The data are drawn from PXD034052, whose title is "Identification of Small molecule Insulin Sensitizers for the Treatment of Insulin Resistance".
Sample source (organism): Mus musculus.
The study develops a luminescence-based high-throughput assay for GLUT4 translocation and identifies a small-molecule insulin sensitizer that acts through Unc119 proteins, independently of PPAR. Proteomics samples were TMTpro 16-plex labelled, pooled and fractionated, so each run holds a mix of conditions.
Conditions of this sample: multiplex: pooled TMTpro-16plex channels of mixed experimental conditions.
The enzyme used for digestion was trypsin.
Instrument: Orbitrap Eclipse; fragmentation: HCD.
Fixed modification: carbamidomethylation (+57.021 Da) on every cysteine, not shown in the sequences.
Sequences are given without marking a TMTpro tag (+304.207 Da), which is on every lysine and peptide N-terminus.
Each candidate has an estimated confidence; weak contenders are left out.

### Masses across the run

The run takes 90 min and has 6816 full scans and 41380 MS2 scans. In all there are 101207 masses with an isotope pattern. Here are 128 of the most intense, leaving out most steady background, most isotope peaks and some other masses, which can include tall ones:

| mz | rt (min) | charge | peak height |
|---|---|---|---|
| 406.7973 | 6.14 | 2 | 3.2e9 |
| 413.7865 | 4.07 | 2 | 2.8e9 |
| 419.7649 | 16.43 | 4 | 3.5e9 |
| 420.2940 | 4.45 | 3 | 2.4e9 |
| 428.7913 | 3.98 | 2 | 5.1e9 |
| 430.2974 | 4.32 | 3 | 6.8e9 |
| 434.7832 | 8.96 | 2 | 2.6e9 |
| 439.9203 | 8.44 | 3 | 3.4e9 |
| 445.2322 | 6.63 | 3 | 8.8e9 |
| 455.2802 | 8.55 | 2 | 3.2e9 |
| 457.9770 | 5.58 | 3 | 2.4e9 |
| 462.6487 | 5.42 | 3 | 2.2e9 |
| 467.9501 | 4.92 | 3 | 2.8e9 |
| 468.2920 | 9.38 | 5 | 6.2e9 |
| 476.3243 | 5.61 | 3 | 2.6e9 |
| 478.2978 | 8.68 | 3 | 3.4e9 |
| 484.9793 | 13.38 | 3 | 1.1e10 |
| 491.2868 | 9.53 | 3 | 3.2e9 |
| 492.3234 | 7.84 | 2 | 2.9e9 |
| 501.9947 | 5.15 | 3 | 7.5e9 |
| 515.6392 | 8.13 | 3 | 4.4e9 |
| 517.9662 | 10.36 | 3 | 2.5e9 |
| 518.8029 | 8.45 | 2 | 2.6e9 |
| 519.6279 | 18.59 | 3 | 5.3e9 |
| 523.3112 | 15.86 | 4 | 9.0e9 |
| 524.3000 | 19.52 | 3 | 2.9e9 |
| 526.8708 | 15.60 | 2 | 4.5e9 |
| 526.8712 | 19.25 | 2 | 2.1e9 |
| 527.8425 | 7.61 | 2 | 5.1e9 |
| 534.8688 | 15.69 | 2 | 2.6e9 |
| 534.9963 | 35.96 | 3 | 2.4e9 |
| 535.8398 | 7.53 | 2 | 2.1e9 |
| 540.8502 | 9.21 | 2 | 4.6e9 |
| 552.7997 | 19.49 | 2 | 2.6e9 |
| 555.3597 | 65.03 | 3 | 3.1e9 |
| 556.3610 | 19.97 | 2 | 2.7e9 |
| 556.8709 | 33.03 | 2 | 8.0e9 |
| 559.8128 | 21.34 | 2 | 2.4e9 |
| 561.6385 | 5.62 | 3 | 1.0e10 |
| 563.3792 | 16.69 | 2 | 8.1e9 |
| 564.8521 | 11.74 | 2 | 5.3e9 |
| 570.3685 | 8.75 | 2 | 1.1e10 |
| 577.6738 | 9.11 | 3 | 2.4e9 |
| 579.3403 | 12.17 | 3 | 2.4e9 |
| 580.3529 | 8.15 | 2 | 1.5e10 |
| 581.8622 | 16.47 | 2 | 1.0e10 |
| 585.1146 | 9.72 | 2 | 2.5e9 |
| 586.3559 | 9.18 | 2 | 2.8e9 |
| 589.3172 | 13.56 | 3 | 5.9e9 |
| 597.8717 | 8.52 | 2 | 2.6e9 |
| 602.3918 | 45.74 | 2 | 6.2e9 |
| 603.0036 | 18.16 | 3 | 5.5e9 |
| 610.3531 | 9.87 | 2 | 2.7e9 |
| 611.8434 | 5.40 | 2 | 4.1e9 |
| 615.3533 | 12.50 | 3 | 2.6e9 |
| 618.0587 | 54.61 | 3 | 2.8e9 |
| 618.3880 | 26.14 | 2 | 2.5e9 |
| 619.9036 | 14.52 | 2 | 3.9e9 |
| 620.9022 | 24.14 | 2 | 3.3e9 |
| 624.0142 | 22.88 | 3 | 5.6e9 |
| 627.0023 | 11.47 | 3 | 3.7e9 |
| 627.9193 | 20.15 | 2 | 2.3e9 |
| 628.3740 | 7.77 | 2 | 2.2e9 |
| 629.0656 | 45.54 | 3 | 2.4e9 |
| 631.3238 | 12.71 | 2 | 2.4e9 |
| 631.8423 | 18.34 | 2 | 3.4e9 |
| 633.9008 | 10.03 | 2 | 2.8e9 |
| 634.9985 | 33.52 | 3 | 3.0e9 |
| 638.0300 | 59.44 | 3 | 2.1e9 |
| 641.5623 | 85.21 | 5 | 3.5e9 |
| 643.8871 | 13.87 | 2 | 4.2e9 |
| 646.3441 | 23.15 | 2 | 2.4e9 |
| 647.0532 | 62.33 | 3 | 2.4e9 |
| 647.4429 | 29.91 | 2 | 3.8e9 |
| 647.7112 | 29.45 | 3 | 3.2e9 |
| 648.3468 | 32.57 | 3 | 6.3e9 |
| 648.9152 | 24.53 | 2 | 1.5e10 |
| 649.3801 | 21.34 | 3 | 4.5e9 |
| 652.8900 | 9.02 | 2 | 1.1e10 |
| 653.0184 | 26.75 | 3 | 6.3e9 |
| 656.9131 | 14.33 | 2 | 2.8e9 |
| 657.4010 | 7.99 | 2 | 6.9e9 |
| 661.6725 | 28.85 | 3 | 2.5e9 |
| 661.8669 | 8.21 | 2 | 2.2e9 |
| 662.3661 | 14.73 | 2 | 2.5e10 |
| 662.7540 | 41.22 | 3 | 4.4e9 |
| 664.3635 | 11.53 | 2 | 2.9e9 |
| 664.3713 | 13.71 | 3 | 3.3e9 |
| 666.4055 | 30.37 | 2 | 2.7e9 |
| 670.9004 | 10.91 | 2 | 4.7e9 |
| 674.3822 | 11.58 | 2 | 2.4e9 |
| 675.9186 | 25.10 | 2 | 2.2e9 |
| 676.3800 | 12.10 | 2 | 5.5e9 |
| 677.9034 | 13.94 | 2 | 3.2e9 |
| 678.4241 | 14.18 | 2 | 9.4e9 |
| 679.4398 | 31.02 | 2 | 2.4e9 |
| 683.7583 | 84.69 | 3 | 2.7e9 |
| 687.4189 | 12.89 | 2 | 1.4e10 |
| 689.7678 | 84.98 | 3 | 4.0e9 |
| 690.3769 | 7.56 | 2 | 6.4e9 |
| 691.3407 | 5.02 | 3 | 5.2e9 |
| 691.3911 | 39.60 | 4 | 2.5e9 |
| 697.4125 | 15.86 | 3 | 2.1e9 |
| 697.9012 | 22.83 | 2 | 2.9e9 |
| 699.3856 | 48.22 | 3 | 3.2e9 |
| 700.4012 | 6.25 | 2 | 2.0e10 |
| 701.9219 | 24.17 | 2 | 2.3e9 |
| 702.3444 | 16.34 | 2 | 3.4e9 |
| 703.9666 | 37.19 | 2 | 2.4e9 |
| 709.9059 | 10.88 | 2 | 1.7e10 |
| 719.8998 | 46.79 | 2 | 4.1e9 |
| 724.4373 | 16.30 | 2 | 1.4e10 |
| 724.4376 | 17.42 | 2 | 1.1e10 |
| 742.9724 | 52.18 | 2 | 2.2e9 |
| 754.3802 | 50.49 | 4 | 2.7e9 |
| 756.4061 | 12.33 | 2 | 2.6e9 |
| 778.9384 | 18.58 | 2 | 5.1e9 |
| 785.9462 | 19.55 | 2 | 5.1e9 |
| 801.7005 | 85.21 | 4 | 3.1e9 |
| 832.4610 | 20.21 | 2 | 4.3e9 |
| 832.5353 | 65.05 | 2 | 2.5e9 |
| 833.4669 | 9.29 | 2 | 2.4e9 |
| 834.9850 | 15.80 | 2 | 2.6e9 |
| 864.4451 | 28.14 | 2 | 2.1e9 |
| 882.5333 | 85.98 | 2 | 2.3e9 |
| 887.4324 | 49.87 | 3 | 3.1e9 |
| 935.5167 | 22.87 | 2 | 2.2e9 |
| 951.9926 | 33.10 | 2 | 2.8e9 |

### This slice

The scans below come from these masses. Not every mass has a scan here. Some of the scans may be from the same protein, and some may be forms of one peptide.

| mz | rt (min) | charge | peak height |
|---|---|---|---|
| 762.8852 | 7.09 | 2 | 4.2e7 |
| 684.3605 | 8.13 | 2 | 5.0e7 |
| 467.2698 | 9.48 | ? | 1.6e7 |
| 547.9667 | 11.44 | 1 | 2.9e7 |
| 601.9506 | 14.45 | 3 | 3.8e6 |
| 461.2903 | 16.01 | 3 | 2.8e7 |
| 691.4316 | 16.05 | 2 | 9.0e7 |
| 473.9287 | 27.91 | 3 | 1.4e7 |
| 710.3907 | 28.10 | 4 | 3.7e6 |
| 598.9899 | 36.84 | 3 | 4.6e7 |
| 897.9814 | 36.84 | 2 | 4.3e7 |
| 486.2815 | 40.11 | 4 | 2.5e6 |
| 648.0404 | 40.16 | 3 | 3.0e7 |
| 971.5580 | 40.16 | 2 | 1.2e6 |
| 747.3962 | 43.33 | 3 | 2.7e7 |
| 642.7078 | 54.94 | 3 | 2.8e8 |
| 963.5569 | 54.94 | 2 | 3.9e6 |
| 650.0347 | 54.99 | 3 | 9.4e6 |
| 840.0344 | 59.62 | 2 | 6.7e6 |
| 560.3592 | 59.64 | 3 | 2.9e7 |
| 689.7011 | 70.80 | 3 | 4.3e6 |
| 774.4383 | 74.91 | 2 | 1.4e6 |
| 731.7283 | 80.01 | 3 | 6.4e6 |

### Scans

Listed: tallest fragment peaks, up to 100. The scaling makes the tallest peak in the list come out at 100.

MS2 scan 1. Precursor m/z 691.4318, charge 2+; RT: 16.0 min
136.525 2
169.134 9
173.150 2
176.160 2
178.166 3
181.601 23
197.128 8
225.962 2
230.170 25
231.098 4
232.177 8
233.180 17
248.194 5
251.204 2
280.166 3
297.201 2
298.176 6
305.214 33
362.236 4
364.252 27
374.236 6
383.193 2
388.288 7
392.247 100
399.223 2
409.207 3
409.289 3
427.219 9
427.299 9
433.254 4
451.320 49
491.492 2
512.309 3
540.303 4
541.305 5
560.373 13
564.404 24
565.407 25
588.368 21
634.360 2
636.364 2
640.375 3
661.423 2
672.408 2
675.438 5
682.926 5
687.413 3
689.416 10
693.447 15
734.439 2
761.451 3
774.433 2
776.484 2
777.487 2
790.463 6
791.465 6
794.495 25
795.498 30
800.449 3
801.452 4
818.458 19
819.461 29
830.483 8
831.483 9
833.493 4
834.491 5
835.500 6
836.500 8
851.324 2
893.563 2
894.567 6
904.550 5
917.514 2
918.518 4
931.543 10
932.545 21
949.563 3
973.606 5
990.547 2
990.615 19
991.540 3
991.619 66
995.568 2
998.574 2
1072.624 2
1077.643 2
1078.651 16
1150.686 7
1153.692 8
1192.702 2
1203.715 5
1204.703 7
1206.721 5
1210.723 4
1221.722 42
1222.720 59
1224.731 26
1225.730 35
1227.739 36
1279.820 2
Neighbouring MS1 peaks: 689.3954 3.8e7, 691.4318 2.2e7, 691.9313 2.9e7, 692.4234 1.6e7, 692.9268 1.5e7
Ranking:
* SPVTELK (confidence 0.99)
Source protein: ATP-dependent 6-phosphofructokinase, liver type (Pfkl, P12382)
Matched peaks: y(1) = 451.320, y(2) = 564.404, y(3) = 693.447, y(4) = 794.495, y(5) = 893.563, y(6) = 990.615, b(1) = 392.247, b(3) = 588.368, b(4) = 689.416, b(5) = 818.458, b(6) = 931.543, y(3)-H2O = 675.438, y(4)-H2O = 776.484, b(5)-H2O = 800.449, a(1) = 364.252, a(3) = 560.373, a(4) = 661.423, a(5) = 790.463, int. PVT-H2O = 280.166, int. PVT = 298.176, int. PVTE = 427.219, int. PVTEL = 540.303, cleaved tag = 305.214, a(5) iso1 = 791.465

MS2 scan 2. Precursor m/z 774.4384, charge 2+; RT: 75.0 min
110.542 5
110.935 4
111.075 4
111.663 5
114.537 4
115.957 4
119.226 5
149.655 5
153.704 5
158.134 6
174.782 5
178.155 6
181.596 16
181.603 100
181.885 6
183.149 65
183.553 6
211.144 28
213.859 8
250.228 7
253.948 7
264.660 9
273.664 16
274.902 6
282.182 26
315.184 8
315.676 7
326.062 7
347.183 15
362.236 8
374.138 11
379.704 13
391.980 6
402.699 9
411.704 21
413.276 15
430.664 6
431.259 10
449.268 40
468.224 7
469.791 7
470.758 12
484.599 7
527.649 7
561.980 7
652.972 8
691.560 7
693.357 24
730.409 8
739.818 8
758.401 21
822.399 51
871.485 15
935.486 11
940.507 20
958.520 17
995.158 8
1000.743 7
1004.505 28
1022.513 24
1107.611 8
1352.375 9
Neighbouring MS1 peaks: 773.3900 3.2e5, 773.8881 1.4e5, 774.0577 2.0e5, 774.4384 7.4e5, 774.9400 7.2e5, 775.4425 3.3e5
Ranking:
* GSPM(ox)EISLPIAL (confidence 0.95)
Source protein: Leukotriene A-4 hydrolase (Lta4h, P24527)
Matched peaks: y(4) = 413.276, b(1) = 362.236, b(2) = 449.268, b(4) = 693.357, b(5) = 822.399, b(6) = 935.486, b(7) = 1022.513, b(2)-H2O = 431.259, b(5)-CH4SO = 758.401, b(6)-CH4SO = 871.485, b(7)-CH4SO = 958.520, b(7)-H2O = 1004.505, int. PIA = 282.182, int. PM(ox)E = 374.138

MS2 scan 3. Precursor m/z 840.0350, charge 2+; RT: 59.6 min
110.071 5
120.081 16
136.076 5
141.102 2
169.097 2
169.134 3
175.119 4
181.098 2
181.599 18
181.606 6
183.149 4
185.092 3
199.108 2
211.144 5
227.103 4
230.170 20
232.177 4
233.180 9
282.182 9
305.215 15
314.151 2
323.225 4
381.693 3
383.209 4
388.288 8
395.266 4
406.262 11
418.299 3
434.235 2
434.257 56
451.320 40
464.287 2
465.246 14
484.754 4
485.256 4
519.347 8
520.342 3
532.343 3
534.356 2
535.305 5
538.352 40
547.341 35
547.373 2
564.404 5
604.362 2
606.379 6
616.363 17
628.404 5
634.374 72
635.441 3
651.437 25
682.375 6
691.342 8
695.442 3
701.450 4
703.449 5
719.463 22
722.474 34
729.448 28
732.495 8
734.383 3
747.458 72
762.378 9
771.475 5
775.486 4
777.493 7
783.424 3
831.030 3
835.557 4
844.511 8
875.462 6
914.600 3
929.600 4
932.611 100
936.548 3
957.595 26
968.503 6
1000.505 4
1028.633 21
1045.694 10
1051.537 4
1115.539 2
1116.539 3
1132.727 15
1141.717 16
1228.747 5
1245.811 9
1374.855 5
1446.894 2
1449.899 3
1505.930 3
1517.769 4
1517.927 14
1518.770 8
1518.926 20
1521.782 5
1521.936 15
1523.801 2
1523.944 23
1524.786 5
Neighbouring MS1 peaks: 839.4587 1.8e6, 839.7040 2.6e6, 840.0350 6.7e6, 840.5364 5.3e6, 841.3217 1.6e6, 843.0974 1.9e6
Ranking:
* EISLPIALSK (confidence 0.99)
Source protein: Leukotriene A-4 hydrolase (Lta4h, P24527)
Matched peaks: y(1) = 451.320, y(2) = 538.352, y(3) = 651.437, y(4) = 722.474, y(5) = 835.557, y(6) = 932.611, y(7) = 1045.694, y(8) = 1132.727, y(9) = 1245.811, b(1) = 434.257, b(2) = 547.341, b(3) = 634.374, b(4) = 747.458, b(5) = 844.511, b(6) = 957.595, b(7) = 1028.633, b(8) = 1141.717, b(9) = 1228.747, y(2)-H2O = 520.342, y(6)-H2O = 914.600, b(3)-H2O = 616.363, b(4)-H2O = 729.448, a(1) = 406.262, a(2) = 519.347, a(3) = 606.379, a(4) = 719.463, a(6) = 929.600, prec-H2O²⁺ = 831.030, int. LP-CO = 183.149, int. LP = 211.144, int. PIA = 282.182, int. LPIA = 395.266, cleaved tag = 305.215

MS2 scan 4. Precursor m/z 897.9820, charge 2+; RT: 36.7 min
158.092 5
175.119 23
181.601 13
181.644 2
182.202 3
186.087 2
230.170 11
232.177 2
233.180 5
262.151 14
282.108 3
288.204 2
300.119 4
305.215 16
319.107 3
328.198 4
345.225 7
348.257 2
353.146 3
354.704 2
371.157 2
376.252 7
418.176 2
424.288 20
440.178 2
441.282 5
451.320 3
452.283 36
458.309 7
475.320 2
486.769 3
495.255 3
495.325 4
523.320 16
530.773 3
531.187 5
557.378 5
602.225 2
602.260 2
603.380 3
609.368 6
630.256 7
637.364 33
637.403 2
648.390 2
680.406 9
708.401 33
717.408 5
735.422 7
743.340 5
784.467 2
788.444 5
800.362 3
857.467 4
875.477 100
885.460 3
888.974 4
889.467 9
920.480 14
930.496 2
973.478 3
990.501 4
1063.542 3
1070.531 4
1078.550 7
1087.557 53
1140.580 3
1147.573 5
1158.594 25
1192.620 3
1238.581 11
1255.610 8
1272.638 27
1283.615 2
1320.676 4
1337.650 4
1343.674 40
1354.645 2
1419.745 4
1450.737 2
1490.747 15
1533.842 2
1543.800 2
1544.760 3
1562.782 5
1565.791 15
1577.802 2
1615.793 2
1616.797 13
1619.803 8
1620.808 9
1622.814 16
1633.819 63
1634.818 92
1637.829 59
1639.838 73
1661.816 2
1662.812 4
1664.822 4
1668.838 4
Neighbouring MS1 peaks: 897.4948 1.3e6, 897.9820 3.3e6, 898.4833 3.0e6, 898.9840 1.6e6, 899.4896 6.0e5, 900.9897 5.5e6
Ranking:
* FANAPDSACVIGLR (confidence 0.99)
Source protein: ATP-dependent 6-phosphofructokinase, liver type (Pfkl, P12382)
Matched peaks: y(1) = 175.119, y(2) = 288.204, y(3) = 345.225, y(4) = 458.309, y(5) = 557.378, y(6) = 717.408, y(7) = 788.444, y(8) = 875.477, y(9) = 990.501, y(10) = 1087.557, y(11) = 1158.594, y(12) = 1272.638, y(13) = 1343.674, b(1) = 452.283, b(2) = 523.320, b(3) = 637.364, b(4) = 708.401, b(6) = 920.480, b(8) = 1078.550, b(9) = 1238.581, b(10) = 1337.650, b(11) = 1450.737, y(1)-NH3 = 158.092, y(3)-NH3 = 328.198, y(4)-NH3 = 441.282, y(8)-H2O = 857.467, y(9)-NH3 = 973.478, y(10)-NH3 = 1070.531, y(11)-H2O = 1140.580, y(12)-NH3 = 1255.610, a(1) = 424.288, a(2) = 495.325, a(3) = 609.368, a(4) = 680.406, prec-H2O²⁺ = 888.974, prec-NH3²⁺ = 889.467, int. AN = 186.087, int. PDS-H2O = 282.108, int. PDS = 300.119, int. SAC = 319.107, int. APDS = 371.157, int. SACV = 418.176, int. PDSAC = 531.187, int. PDSACV = 630.256, cleaved tag = 305.215

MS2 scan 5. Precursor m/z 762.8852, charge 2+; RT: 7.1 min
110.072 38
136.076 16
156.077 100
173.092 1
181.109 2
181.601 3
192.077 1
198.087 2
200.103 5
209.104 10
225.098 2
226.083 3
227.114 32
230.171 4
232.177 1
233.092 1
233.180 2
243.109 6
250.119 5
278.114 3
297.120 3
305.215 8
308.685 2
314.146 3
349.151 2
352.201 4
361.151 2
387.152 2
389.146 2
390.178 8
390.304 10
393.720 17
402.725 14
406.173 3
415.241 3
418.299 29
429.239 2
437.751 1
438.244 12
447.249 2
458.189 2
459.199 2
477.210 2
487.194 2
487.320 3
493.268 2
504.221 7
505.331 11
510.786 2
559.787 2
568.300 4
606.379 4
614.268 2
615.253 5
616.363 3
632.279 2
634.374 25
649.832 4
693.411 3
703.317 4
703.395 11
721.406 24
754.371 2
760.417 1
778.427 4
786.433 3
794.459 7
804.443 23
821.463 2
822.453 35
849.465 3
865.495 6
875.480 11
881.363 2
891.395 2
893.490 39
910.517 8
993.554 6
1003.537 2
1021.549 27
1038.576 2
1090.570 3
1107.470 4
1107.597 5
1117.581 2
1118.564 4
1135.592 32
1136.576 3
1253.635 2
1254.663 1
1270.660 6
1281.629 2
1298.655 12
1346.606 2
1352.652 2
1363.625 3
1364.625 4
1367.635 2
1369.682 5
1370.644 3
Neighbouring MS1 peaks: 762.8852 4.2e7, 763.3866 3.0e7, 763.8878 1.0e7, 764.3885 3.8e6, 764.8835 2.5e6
Ranking:
* ISESTAQNYAH (confidence 0.99)
Source protein: ATP-dependent 6-phosphofructokinase, liver type (Pfkl, P12382)
Matched peaks: y(1) = 156.077, y(2) = 227.114, y(3) = 390.178, y(4) = 504.221, y(5) = 632.279, y(6) = 703.317, y(8) = 891.395, y(10) = 1107.470, b(1) = 418.299, b(2) = 505.331, b(3) = 634.374, b(4) = 721.406, b(5) = 822.453, b(6) = 893.490, b(7) = 1021.549, b(8) = 1135.592, b(9) = 1298.655, b(10) = 1369.682, y(2)-H2O = 209.104, y(4)-NH3 = 487.194, y(5)-NH3 = 615.253, b(2)-H2O = 487.320, b(3)-H2O = 616.363, b(4)-H2O = 703.395, b(5)-H2O = 804.443, b(6)-H2O = 875.480, b(7)-H2O = 1003.537, b(8)-H2O = 1117.581, b(8)-NH3 = 1118.564, b(9)-NH3 = 1281.629, a(1) = 390.304, a(3) = 606.379, a(4) = 693.411, a(5) = 794.459, a(6) = 865.495, a(7) = 993.554, a(8) = 1107.597, a(9) = 1270.660, prec-NH3²⁺ = 754.371, int. TA = 173.092, int. AQ = 200.103, int. QN = 243.109, int. NY-CO = 250.119, int. NY = 278.114, int. AQN = 314.146, int. NYA = 349.151, int. QNY = 406.173, int. AQNY = 477.210, immonium H = 110.072, immonium Y = 136.076, cleaved tag = 305.215

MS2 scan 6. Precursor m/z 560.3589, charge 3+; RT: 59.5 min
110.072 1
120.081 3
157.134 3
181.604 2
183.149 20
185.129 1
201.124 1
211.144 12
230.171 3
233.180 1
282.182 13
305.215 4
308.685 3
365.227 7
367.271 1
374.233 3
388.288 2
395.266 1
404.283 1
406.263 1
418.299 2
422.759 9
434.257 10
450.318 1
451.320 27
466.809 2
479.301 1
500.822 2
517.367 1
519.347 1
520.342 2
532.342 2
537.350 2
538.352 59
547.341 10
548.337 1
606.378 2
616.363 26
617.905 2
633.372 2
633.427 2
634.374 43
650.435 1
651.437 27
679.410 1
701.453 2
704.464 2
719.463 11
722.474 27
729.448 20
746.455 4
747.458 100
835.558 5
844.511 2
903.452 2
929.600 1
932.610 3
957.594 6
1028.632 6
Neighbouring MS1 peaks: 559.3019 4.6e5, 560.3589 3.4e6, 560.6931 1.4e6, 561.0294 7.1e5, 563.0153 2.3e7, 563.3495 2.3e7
The same neutral mass as scan 3, in a different charge state and at about the same time. Shared peaks include that scan's b(6), b(7), y(1), y(2), y(3), y(4), y(5) and y(6).
Ranking:
* EISLPIALSK (confidence 0.99)
Source protein: Leukotriene A-4 hydrolase (Lta4h, P24527)
Matched peaks: y(1) = 451.320, y(2) = 538.352, y(3) = 651.437, y(4) = 722.474, y(5) = 835.558, y(6) = 932.610, y(6)²⁺ = 466.809, b(1) = 434.257, b(2) = 547.341, b(3) = 634.374, b(4) = 747.458, b(5) = 844.511, b(6) = 957.594, b(7) = 1028.632, y(2)-H2O = 520.342, y(3)-H2O = 633.427, y(4)-H2O = 704.464, b(3)-H2O = 616.363, b(4)-H2O = 729.448, a(1) = 406.263, a(2) = 519.347, a(3) = 606.378, a(4) = 719.463, a(6) = 929.600, int. IA-CO = 157.134, int. LP-CO = 183.149, int. IA = 185.129, int. IS = 201.124, int. LP = 211.144, int. PIA = 282.182, int. LPIA = 395.266, cleaved tag = 305.215

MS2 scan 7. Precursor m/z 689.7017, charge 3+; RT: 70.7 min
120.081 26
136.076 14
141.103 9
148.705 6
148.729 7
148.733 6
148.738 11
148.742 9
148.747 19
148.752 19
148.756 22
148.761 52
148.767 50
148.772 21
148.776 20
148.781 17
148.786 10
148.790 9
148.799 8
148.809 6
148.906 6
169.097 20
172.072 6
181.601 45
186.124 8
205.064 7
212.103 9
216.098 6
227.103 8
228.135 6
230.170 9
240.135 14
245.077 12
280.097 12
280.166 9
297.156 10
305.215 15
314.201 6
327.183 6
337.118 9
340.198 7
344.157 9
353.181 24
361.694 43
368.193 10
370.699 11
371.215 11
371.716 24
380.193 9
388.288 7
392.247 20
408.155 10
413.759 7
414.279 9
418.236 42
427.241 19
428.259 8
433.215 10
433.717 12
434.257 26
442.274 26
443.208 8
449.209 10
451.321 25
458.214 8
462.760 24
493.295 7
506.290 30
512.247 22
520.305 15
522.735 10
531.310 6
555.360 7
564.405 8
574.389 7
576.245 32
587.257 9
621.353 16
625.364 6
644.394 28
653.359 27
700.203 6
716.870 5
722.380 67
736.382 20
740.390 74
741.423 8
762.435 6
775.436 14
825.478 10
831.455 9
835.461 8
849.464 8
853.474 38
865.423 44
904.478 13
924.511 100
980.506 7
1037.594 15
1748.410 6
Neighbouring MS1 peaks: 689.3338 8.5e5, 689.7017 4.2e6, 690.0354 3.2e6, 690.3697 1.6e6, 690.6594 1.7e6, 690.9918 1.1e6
Ranking:
* SNFSLAILNVGAPAAGM(ox)N (confidence 0.99)
Source protein: ATP-dependent 6-phosphofructokinase, liver type (Pfkl, P12382)
Matched peaks: y(2) = 280.097, y(3) = 337.118, y(4) = 408.155, y(6) = 576.245, b(1) = 392.247, b(2) = 506.290, b(3) = 653.359, b(4) = 740.390, b(5) = 853.474, b(6) = 924.511, b(7) = 1037.594, y(2)-CH4SO = 216.098, y(4)-CH4SO = 344.157, y(6)-CH4SO = 512.247, b(4)-H2O = 722.380, b(5)-H2O = 835.461, a(3) = 625.364, a(5) = 825.478, int. VGA = 228.135, int. APA = 240.135, int. GAPA = 297.156, immonium F = 120.081, cleaved tag = 305.215

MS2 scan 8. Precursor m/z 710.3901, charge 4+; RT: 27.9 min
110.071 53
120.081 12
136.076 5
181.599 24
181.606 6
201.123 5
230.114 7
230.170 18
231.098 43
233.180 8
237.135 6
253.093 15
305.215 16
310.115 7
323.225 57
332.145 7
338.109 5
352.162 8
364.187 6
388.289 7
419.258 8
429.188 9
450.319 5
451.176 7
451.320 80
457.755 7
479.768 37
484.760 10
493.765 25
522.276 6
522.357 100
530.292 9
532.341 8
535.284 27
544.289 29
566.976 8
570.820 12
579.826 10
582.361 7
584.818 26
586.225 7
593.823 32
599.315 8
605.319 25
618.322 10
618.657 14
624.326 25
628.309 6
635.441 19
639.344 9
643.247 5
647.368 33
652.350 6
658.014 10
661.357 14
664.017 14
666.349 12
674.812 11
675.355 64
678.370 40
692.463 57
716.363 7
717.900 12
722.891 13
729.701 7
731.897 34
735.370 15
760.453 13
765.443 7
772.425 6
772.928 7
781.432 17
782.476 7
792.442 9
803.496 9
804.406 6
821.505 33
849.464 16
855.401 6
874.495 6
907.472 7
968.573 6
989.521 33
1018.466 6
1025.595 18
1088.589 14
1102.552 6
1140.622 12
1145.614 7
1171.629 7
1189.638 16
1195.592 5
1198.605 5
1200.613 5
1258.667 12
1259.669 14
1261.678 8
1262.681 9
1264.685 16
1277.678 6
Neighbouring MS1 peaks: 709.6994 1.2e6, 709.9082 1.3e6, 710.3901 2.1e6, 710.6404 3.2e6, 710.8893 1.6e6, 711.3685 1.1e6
Ranking:
* TGISEGHTVYIVHDGFEGLAK (confidence 0.99)
Source protein: ATP-dependent 6-phosphofructokinase, liver type (Pfkl, P12382)
Matched peaks: y(1) = 451.320, y(2) = 522.357, y(3) = 635.441, y(4) = 692.463, y(5) = 821.505, y(6) = 968.573, y(7) = 1025.595, y(8) = 1140.622, y(8)²⁺ = 570.820, y(9) = 1277.678, y(9)²⁺ = 639.344, b(5) = 792.442, b(6) = 849.464, b(7)²⁺ = 493.765, b(8)²⁺ = 544.289, b(9)²⁺ = 593.823, b(10)²⁺ = 675.355, b(11)²⁺ = 731.897, b(12)²⁺ = 781.432, b(13)³⁺ = 566.976, b(14)²⁺ = 907.472, b(14)³⁺ = 605.319, b(15)³⁺ = 624.326, b(17)³⁺ = 716.363, b(18)²⁺ = 1102.552, b(18)³⁺ = 735.370, y(5)-H2O = 803.496, y(9)-H2O = 1259.669, b(7)-H2O²⁺ = 484.760, b(8)-H2O²⁺ = 535.284, b(9)-H2O²⁺ = 584.818, b(10)-H2O²⁺ = 666.349, b(11)-H2O²⁺ = 722.891, b(12)-H2O²⁺ = 772.425, int. IS = 201.123, int. VH = 237.135, int. HD = 253.093, int. HDG = 310.115, int. VHD = 352.162, int. TVY = 364.187, immonium H = 110.071, immonium F = 120.081, immonium Y = 136.076, cleaved tag = 305.215, b(12)-H2O²⁺ iso1 = 772.928

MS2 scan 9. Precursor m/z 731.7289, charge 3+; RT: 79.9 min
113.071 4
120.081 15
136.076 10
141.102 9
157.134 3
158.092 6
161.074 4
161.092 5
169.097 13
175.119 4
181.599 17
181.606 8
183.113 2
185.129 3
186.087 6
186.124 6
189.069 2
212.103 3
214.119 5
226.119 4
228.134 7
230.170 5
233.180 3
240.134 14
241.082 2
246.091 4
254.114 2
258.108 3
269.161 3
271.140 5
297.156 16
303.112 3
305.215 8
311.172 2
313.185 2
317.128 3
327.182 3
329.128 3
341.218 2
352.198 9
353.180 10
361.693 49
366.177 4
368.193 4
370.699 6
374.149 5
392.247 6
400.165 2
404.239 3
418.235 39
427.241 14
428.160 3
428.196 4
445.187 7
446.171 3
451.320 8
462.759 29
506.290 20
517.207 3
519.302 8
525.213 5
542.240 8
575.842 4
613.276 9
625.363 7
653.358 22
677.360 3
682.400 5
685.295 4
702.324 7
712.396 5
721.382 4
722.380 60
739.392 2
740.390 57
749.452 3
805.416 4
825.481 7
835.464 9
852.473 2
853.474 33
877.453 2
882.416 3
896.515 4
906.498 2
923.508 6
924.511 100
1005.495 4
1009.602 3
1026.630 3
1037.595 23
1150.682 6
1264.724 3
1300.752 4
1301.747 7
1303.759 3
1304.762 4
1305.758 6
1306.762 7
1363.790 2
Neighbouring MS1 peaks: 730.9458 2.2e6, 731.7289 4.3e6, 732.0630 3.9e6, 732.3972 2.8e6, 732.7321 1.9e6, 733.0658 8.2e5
Relative to scan 7, the neutral mass is about 126.08 Da heavier. Shared peaks include scan 7's b(1), b(2), b(3), b(4), b(5), b(6) and b(7). Moved by the same mass: scan 7's y(6) to 702.324 (y(8) here).
Ranking:
* SNFSLAILNVGAPAAGMNAA (confidence 0.99)
Source protein: ATP-dependent 6-phosphofructokinase, liver type (Pfkl, P12382)
Matched peaks: y(2) = 161.092, y(8) = 702.324, b(1) = 392.247, b(2) = 506.290, b(3) = 653.358, b(4) = 740.390, b(5) = 853.474, b(6) = 924.511, b(7) = 1037.595, b(8) = 1150.682, b(9) = 1264.724, b(10) = 1363.790, y(3)-NH3 = 258.108, y(5)-NH3 = 446.171, y(6)-NH3 = 517.207, y(8)-NH3 = 685.295, b(4)-H2O = 722.380, b(5)-H2O = 835.464, b(6)-H2O = 906.498, a(3) = 625.363, a(4) = 712.396, a(5) = 825.481, a(6) = 896.515, a(7) = 1009.602, int. AP-CO = 141.102, int. LA-CO = 157.134, int. NA-CO = 158.092, int. GM-CO = 161.074, int. AP = 169.097, int. LA = 185.129, int. NA = 186.087, int. NV-CO = 186.124, int. GM = 189.069, int. NV = 214.119, int. GAP = 226.119, int. LN = 228.134, int. APA = 240.134, int. MN = 246.091, int. NVG = 271.140, int. GAPA = 297.156, int. GMN = 303.112, int. APAA = 311.172, int. MNA = 317.128, int. ILN = 341.218, int. AGMN = 374.149, int. PAAGM = 428.196, int. PAAGMN = 542.240, immonium F = 120.081, cleaved tag = 305.215

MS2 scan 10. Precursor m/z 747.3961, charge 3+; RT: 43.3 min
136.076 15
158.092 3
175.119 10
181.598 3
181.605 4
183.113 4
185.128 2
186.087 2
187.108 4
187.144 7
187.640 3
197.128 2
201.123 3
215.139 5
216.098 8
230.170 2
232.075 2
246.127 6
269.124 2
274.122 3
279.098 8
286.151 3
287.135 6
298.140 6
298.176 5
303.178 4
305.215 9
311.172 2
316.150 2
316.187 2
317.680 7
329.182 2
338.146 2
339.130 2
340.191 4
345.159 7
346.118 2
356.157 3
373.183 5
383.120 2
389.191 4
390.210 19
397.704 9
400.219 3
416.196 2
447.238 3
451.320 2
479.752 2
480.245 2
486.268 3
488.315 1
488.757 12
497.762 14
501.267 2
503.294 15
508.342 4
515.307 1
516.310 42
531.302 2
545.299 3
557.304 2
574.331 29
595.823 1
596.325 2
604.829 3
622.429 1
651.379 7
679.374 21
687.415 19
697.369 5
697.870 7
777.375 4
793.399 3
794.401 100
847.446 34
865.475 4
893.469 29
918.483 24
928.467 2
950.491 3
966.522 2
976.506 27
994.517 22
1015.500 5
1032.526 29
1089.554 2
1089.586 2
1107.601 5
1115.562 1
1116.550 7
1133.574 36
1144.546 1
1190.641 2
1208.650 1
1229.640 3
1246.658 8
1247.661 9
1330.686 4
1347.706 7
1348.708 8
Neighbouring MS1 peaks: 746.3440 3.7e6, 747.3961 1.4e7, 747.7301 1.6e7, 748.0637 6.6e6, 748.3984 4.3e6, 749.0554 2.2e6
Ranking:
* PNYDVTLTNACIALSQR (confidence 0.99)
Source protein: Leukotriene A-4 hydrolase (Lta4h, P24527)
Matched peaks: y(1) = 175.119, y(2) = 303.178, y(3) = 390.210, y(4) = 503.294, y(5) = 574.331, y(6) = 687.415, y(7) = 847.446, y(8) = 918.483, y(9) = 1032.526, y(10) = 1133.574, y(11) = 1246.658, y(12) = 1347.706, b(2) = 516.310, b(3) = 679.374, b(4) = 794.401, b(5) = 893.469, b(6) = 994.517, b(7) = 1107.601, b(8) = 1208.650, y(1)-NH3 = 158.092, y(2)-NH3 = 286.151, y(3)-NH3 = 373.183, y(4)-NH3 = 486.268, y(5)-NH3 = 557.304, y(9)-NH3 = 1015.500, y(10)-H2O = 1115.562, y(10)-NH3 = 1116.550, y(11)-NH3 = 1229.640, y(12)-NH3 = 1330.686, b(4)-NH3 = 777.375, b(6)-H2O = 976.506, b(7)-H2O = 1089.586, b(8)-H2O = 1190.641, a(2) = 488.315, a(3) = 651.379, a(5) = 865.475, a(6) = 966.522, int. VT-H2O = 183.113, int. IA = 185.128, int. NA = 186.087, int. TL-CO = 187.144, int. TL-H2O = 197.128, int. VT = 201.123, int. TL = 215.139, int. TN = 216.098, int. AC = 232.075, int. CI-CO = 246.127, int. TNA-H2O = 269.124, int. CI = 274.122, int. YD = 279.098, int. TNA = 287.135, int. DVT-H2O = 298.140, int. TLT-H2O = 298.176, int. LTN-H2O = 311.172, int. DVT = 316.150, int. TLT = 316.187, int. LTN = 329.182, int. ACI = 345.159, int. NAC = 346.118, int. LTNA = 400.219, int. ACIA = 416.196, immonium Y = 136.076, cleaved tag = 305.215, y(11) iso1 = 1247.661, y(12) iso1 = 1348.708

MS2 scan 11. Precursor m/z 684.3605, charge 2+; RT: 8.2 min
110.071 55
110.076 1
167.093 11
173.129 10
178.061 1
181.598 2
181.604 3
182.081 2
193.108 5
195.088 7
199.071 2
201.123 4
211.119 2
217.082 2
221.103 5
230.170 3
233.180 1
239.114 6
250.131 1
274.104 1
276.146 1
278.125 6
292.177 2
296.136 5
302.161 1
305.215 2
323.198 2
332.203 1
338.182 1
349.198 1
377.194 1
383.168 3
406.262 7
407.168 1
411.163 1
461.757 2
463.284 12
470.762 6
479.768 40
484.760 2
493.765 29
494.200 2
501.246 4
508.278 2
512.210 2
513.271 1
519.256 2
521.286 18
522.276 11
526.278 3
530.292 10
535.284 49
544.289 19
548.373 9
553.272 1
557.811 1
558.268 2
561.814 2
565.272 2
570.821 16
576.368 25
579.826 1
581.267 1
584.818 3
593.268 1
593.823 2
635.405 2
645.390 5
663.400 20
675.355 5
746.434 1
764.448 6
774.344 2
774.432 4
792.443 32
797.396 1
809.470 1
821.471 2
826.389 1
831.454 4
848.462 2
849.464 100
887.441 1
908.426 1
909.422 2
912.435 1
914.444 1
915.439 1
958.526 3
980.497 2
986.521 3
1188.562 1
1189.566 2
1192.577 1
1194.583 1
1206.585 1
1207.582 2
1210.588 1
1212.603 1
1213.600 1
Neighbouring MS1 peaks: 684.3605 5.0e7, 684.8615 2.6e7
Relative to scan 8, this peptide measures about 1470.82 Da lighter. Recurring here: scan 8's b(5), b(6), b(7)²⁺, b(8)²⁺ and b(9)²⁺.
Ranking:
* TGISEGHTVY (confidence 0.99)
Source protein: ATP-dependent 6-phosphofructokinase, liver type (Pfkl, P12382)
Matched peaks: y(1) = 182.081, y(4) = 519.256, b(1) = 406.262, b(2) = 463.284, b(3) = 576.368, b(4) = 663.400, b(5) = 792.443, b(6) = 849.464, b(7) = 986.521, b(7)²⁺ = 493.765, b(8)²⁺ = 544.289, b(9)²⁺ = 593.823, y(4)-H2O = 501.246, y(5)-H2O = 558.268, y(7)-H2O = 774.344, b(4)-H2O = 645.390, b(5)-H2O = 774.432, b(6)-H2O = 831.454, b(7)-H2O²⁺ = 484.760, b(8)-H2O²⁺ = 535.284, b(9)-H2O²⁺ = 584.818, a(3) = 548.373, a(4) = 635.405, a(5) = 764.448, a(6) = 821.471, a(7) = 958.526, prec-H2O²⁺ = 675.355, int. GH-CO = 167.093, int. IS-CO = 173.129, int. GH = 195.088, int. SE-H2O = 199.071, int. IS = 201.123, int. HT-CO = 211.119, int. SE = 217.082, int. HT-H2O = 221.103, int. HT = 239.114, int. SEG = 274.104, int. GHT-H2O = 278.125, int. GHT = 296.136, int. HTV = 338.182, int. SEGH = 411.163, immonium H = 110.071, cleaved tag = 305.215

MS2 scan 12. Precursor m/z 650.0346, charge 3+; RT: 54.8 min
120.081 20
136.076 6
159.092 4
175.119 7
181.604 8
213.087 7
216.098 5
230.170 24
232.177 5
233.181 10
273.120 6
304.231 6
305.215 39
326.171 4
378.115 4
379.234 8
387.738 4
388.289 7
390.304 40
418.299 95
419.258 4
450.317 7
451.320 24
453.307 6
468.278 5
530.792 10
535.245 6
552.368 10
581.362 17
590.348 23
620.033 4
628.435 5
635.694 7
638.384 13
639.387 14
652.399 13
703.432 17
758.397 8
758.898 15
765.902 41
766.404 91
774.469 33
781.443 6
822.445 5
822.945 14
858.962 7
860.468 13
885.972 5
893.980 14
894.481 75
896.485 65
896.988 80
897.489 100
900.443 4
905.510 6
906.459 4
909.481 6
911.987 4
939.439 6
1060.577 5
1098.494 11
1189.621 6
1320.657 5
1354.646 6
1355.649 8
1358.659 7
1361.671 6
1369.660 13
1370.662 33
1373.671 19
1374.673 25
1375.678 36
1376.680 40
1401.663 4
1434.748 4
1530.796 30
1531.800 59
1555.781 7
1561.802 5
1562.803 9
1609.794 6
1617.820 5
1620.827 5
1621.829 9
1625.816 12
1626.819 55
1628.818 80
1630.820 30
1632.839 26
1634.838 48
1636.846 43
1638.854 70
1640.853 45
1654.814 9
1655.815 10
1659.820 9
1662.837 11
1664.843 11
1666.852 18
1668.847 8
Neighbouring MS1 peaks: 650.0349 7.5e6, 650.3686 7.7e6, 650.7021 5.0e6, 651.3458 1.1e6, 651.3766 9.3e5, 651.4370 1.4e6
Ranking: none found

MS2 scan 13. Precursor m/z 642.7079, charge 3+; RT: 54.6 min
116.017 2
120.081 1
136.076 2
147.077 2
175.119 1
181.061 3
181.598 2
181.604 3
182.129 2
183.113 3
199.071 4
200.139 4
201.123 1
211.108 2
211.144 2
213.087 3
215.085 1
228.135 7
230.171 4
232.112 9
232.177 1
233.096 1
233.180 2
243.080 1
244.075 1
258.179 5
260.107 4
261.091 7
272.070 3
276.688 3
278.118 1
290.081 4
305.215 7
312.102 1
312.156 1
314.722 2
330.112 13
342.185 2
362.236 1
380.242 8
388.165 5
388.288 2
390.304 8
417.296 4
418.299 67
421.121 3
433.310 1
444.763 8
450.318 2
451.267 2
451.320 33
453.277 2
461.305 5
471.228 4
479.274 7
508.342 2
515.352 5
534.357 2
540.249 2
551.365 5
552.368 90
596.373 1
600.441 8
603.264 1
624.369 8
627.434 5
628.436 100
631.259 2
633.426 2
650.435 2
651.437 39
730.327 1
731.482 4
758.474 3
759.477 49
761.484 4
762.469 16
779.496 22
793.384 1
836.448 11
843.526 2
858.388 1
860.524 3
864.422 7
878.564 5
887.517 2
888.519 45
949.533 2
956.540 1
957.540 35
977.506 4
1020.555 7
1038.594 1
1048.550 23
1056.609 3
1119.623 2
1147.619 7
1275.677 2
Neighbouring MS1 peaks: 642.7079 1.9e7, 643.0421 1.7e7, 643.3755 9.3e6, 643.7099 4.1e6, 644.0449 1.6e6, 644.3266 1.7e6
Ranking:
* LPLMECVQVTK (confidence 0.99)
Source protein: ATP-dependent 6-phosphofructokinase, liver type (Pfkl, P12382) (or a close relative)
Matched peaks: y(1) = 451.320, y(2) = 552.368, y(2)²⁺ = 276.688, y(3) = 651.437, y(4) = 779.496, y(5) = 878.564, y(6) = 1038.594, b(1) = 418.299, b(2) = 515.352, b(3) = 628.436, b(4) = 759.477, b(5) = 888.519, b(6) = 1048.550, b(7) = 1147.619, b(8) = 1275.677, y(1)-H2O = 433.310, y(2)-H2O = 534.357, y(3)-H2O = 633.426, y(4)-H2O = 761.484, y(4)-NH3 = 762.469, a(1) = 390.304, a(3) = 600.441, a(4) = 731.482, a(5) = 860.524, a(6) = 1020.555, a(7) = 1119.623, int. VT-H2O = 183.113, int. VQ-CO = 200.139, int. VT = 201.123, int. PL = 211.144, int. VQ = 228.135, int. CV-CO = 232.112, int. ME-CO = 233.096, int. ME-H2O = 243.080, int. CV = 260.107, int. ME = 261.091, int. EC-H2O = 272.070, int. EC = 290.081, int. PLM = 342.185, int. CVQ = 388.165, int. MEC = 421.121, int. PLME = 471.228, int. PLMEC = 631.259, int. PLMECV = 730.327, cleaved tag = 305.215

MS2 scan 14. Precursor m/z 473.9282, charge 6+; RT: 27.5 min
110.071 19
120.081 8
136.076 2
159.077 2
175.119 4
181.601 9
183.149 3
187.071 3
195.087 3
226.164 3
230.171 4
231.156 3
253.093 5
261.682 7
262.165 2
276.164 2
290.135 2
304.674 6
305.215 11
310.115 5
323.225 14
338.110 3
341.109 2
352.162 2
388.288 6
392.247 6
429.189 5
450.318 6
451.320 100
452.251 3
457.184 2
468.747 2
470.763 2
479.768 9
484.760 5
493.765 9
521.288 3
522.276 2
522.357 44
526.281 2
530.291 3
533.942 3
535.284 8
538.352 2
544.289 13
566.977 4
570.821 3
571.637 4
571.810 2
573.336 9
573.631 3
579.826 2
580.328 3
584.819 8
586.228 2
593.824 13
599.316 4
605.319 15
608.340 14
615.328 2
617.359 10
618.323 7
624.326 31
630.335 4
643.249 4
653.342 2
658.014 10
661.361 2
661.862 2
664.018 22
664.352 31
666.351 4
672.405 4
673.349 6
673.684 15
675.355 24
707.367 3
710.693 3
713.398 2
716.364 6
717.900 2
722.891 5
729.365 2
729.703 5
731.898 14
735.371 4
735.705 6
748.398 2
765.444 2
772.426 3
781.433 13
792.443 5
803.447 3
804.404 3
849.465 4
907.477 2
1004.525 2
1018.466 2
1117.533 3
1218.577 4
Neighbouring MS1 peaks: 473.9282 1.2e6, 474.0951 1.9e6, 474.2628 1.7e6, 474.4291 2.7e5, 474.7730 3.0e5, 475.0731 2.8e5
Same neutral mass as scan 8, in a different charge state and at about the same time. Shared peaks include that scan's b(13)³⁺, b(14)²⁺, b(14)³⁺, b(15)³⁺, b(17)³⁺, b(18)³⁺, y(1) and y(2).
Ranking:
* TGISEGHTVYIVHDGFEGLAK (confidence 0.99)
Source protein: ATP-dependent 6-phosphofructokinase, liver type (Pfkl, P12382)
Matched peaks: y(1) = 451.320, y(1)²⁺ = 226.164, y(2) = 522.357, y(2)²⁺ = 261.682, b(5) = 792.443, b(6) = 849.465, b(7)²⁺ = 493.765, b(8)²⁺ = 544.289, b(9)²⁺ = 593.824, b(10)²⁺ = 675.355, b(11)²⁺ = 731.898, b(12)²⁺ = 781.433, b(13)³⁺ = 566.977, b(14)²⁺ = 907.477, b(14)³⁺ = 605.319, b(15)³⁺ = 624.326, b(16)³⁺ = 673.349, b(17)³⁺ = 716.364, b(18)³⁺ = 735.371, y(9)-H2O²⁺ = 630.335, b(7)-H2O²⁺ = 484.760, b(8)-H2O²⁺ = 535.284, b(9)-H2O²⁺ = 584.819, b(10)-H2O²⁺ = 666.351, b(11)-H2O²⁺ = 722.891, b(12)-H2O²⁺ = 772.426, int. EG-CO = 159.077, int. EG = 187.071, int. GH = 195.087, int. HD = 253.093, int. HDG = 310.115, int. VHD = 352.162, int. HDGF = 457.184, immonium H = 110.071, immonium F = 120.081, immonium Y = 136.076, cleaved tag = 305.215, b(16)³⁺ iso1 = 673.684, b(18)³⁺ iso1 = 735.705

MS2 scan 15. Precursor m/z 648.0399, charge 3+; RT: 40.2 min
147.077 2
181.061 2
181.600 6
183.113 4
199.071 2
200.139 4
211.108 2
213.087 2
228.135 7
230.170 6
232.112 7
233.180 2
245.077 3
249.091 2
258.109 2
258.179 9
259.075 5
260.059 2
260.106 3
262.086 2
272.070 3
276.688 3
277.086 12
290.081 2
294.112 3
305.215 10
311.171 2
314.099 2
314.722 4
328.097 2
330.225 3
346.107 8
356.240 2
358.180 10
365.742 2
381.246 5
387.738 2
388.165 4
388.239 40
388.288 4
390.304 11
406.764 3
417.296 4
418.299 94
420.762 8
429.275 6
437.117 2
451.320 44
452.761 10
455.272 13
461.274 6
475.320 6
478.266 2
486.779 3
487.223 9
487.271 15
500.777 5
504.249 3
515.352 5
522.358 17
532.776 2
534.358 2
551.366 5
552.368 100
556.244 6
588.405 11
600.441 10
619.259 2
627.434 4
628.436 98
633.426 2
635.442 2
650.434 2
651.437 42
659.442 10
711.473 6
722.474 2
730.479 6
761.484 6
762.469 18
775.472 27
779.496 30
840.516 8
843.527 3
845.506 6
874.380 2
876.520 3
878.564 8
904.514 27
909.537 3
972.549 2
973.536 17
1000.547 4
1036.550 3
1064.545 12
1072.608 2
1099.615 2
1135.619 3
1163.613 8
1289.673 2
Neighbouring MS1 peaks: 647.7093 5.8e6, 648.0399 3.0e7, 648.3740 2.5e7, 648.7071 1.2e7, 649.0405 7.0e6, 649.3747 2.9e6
Compared with scan 13, this peptide measures about 16.00 Da heavier. The peaks in common include that scan's b(2), b(3), y(1), y(2), y(2)²⁺, y(3), y(4) and y(5). Shifted by that mass: scan 13's b(4) to 775.472, b(5) to 904.514, b(6) to 1064.545, b(7) to 1163.613.
Ranking:
* LPLM(ox)ECVQVTK (confidence 0.99)
Source protein: ATP-dependent 6-phosphofructokinase, liver type (Pfkl, P12382) (or a close relative)
Matched peaks: y(1) = 451.320, y(2) = 552.368, y(2)²⁺ = 276.688, y(3) = 651.437, y(4) = 779.496, y(5) = 878.564, b(1) = 418.299, b(2) = 515.352, b(3) = 628.436, b(4) = 775.472, b(5) = 904.514, b(6) = 1064.545, b(7) = 1163.613, y(2)-H2O = 534.358, y(3)-H2O = 633.426, y(4)-H2O = 761.484, y(4)-NH3 = 762.469, y(4)-H2O²⁺ = 381.246, b(4)-CH4SO = 711.473, b(5)-CH4SO = 840.516, b(6)-CH4SO = 1000.547, b(7)-CH4SO = 1099.615, a(1) = 390.304, a(3) = 600.441, a(5) = 876.520, a(6) = 1036.550, a(7) = 1135.619, int. VQ-CO = 200.139, int. VQ = 228.135, int. CV-CO = 232.112, int. M(ox)E-CO = 249.091, int. M(ox)E-H2O = 259.075, int. CV = 260.106, int. EC-CO = 262.086, int. EC-H2O = 272.070, int. M(ox)E = 277.086, int. EC = 290.081, int. PLM(ox) = 358.180, int. CVQ = 388.165, int. M(ox)EC = 437.117, int. PLM(ox)E = 487.223, cleaved tag = 305.215
Further peaks fit a co-eluting peptide: GILAADESTGSIAK, 3+, precursor 647.71. Ions: b(2) = 475.320, y(2) = 522.358, b(3) = 588.405, y(3) = 635.442, b(4) = 659.442, y(4) = 722.474, b(5) = 730.479, b(6) = 845.506

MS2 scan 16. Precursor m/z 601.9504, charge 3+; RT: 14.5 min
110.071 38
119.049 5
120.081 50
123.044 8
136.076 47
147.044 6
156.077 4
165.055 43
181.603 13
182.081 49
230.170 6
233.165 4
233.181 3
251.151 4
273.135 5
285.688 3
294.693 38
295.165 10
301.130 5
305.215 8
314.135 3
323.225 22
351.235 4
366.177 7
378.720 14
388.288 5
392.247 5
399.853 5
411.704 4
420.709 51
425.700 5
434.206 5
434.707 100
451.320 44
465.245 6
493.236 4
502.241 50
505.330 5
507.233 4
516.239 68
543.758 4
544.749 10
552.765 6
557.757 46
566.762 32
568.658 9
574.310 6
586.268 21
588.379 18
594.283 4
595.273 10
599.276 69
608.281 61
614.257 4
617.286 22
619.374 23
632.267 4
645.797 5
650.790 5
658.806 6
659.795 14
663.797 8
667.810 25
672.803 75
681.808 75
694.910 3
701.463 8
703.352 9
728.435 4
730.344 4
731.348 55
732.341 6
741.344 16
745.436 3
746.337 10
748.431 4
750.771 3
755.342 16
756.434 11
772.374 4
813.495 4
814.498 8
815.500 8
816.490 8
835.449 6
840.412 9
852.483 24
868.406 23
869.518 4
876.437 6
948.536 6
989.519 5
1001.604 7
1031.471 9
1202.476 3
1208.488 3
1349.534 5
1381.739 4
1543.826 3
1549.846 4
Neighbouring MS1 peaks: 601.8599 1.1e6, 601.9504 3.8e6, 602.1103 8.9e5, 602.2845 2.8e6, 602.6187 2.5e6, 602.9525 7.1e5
Ranking:
* CHEHYTTEFLY (confidence 0.99)
Source protein: ATP-dependent 6-phosphofructokinase, liver type (Pfkl, P12382)
Matched peaks: y(1) = 182.081, y(2) = 295.165, b(1) = 465.245, b(3) = 731.348, b(3)²⁺ = 366.177, b(4) = 868.406, b(4)²⁺ = 434.707, b(5) = 1031.471, b(5)²⁺ = 516.239, b(6)²⁺ = 566.762, b(7)²⁺ = 617.286, b(8)²⁺ = 681.808, b(9)²⁺ = 755.342, b(4)-H2O²⁺ = 425.700, b(5)-H2O²⁺ = 507.233, b(6)-H2O²⁺ = 557.757, b(7)-H2O²⁺ = 608.281, b(8)-H2O²⁺ = 672.803, b(9)-H2O²⁺ = 746.337, a(2) = 574.310, a(3) = 703.352, a(4) = 840.412, int. HY-CO = 273.135, int. HY = 301.130, immonium H = 110.071, immonium F = 120.081, immonium Y = 136.076, cleaved tag = 305.215

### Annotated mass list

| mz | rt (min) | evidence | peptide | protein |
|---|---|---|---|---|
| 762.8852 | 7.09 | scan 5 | ISESTAQNYAH | Pfkl |
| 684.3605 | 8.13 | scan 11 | TGISEGHTVY | Pfkl |
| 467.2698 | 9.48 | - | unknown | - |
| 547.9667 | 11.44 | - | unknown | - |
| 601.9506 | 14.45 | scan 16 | CHEHYTTEFLY | Pfkl |
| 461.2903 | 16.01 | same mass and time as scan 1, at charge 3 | SPVTELK | Pfkl |
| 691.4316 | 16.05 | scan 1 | SPVTELK | Pfkl |
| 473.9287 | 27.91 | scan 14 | TGISEGHTVYIVHDGFEGLAK | Pfkl |
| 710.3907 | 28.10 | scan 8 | TGISEGHTVYIVHDGFEGLAK | Pfkl |
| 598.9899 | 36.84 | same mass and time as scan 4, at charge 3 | FANAPDSACVIGLR | Pfkl |
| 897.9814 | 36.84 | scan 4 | FANAPDSACVIGLR | Pfkl |
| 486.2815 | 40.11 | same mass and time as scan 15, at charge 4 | LPLM(ox)ECVQVTK | Pfkl (or a close relative) |
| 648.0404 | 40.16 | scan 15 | LPLM(ox)ECVQVTK | Pfkl (or a close relative) |
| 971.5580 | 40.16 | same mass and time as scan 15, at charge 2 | LPLM(ox)ECVQVTK | Pfkl (or a close relative) |
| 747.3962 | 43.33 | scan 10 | PNYDVTLTNACIALSQR | Lta4h |
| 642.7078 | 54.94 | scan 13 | LPLMECVQVTK | Pfkl (or a close relative) |
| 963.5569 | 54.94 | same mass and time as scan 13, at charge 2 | LPLMECVQVTK | Pfkl (or a close relative) |
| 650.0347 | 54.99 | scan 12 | unknown | - |
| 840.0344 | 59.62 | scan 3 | EISLPIALSK | Lta4h |
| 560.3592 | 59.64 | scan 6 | EISLPIALSK | Lta4h |
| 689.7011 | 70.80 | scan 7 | SNFSLAILNVGAPAAGM(ox)N | Pfkl |
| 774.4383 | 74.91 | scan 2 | GSPM(ox)EISLPIAL | Lta4h |
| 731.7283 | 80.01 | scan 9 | SNFSLAILNVGAPAAGMNAA | Pfkl |

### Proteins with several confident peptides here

- Scans 1, 4, 5, 7, 8, 9, 11, 13, 14, 15 and 16: 9 peptides of ATP-dependent 6-phosphofructokinase, liver type (Pfkl, P12382). These scans cover residues 145-155, 346-356, 398-417, 424-444, 630-640, 700-713 and 720-726 of its 780 residues. 1 of the peptides could also come from a close relative.
- Scans 2, 3, 6 and 10: 3 peptides of Leukotriene A-4 hydrolase (Lta4h, P24527). These scans cover residues 84-97 and 459-475 of its 611 residues.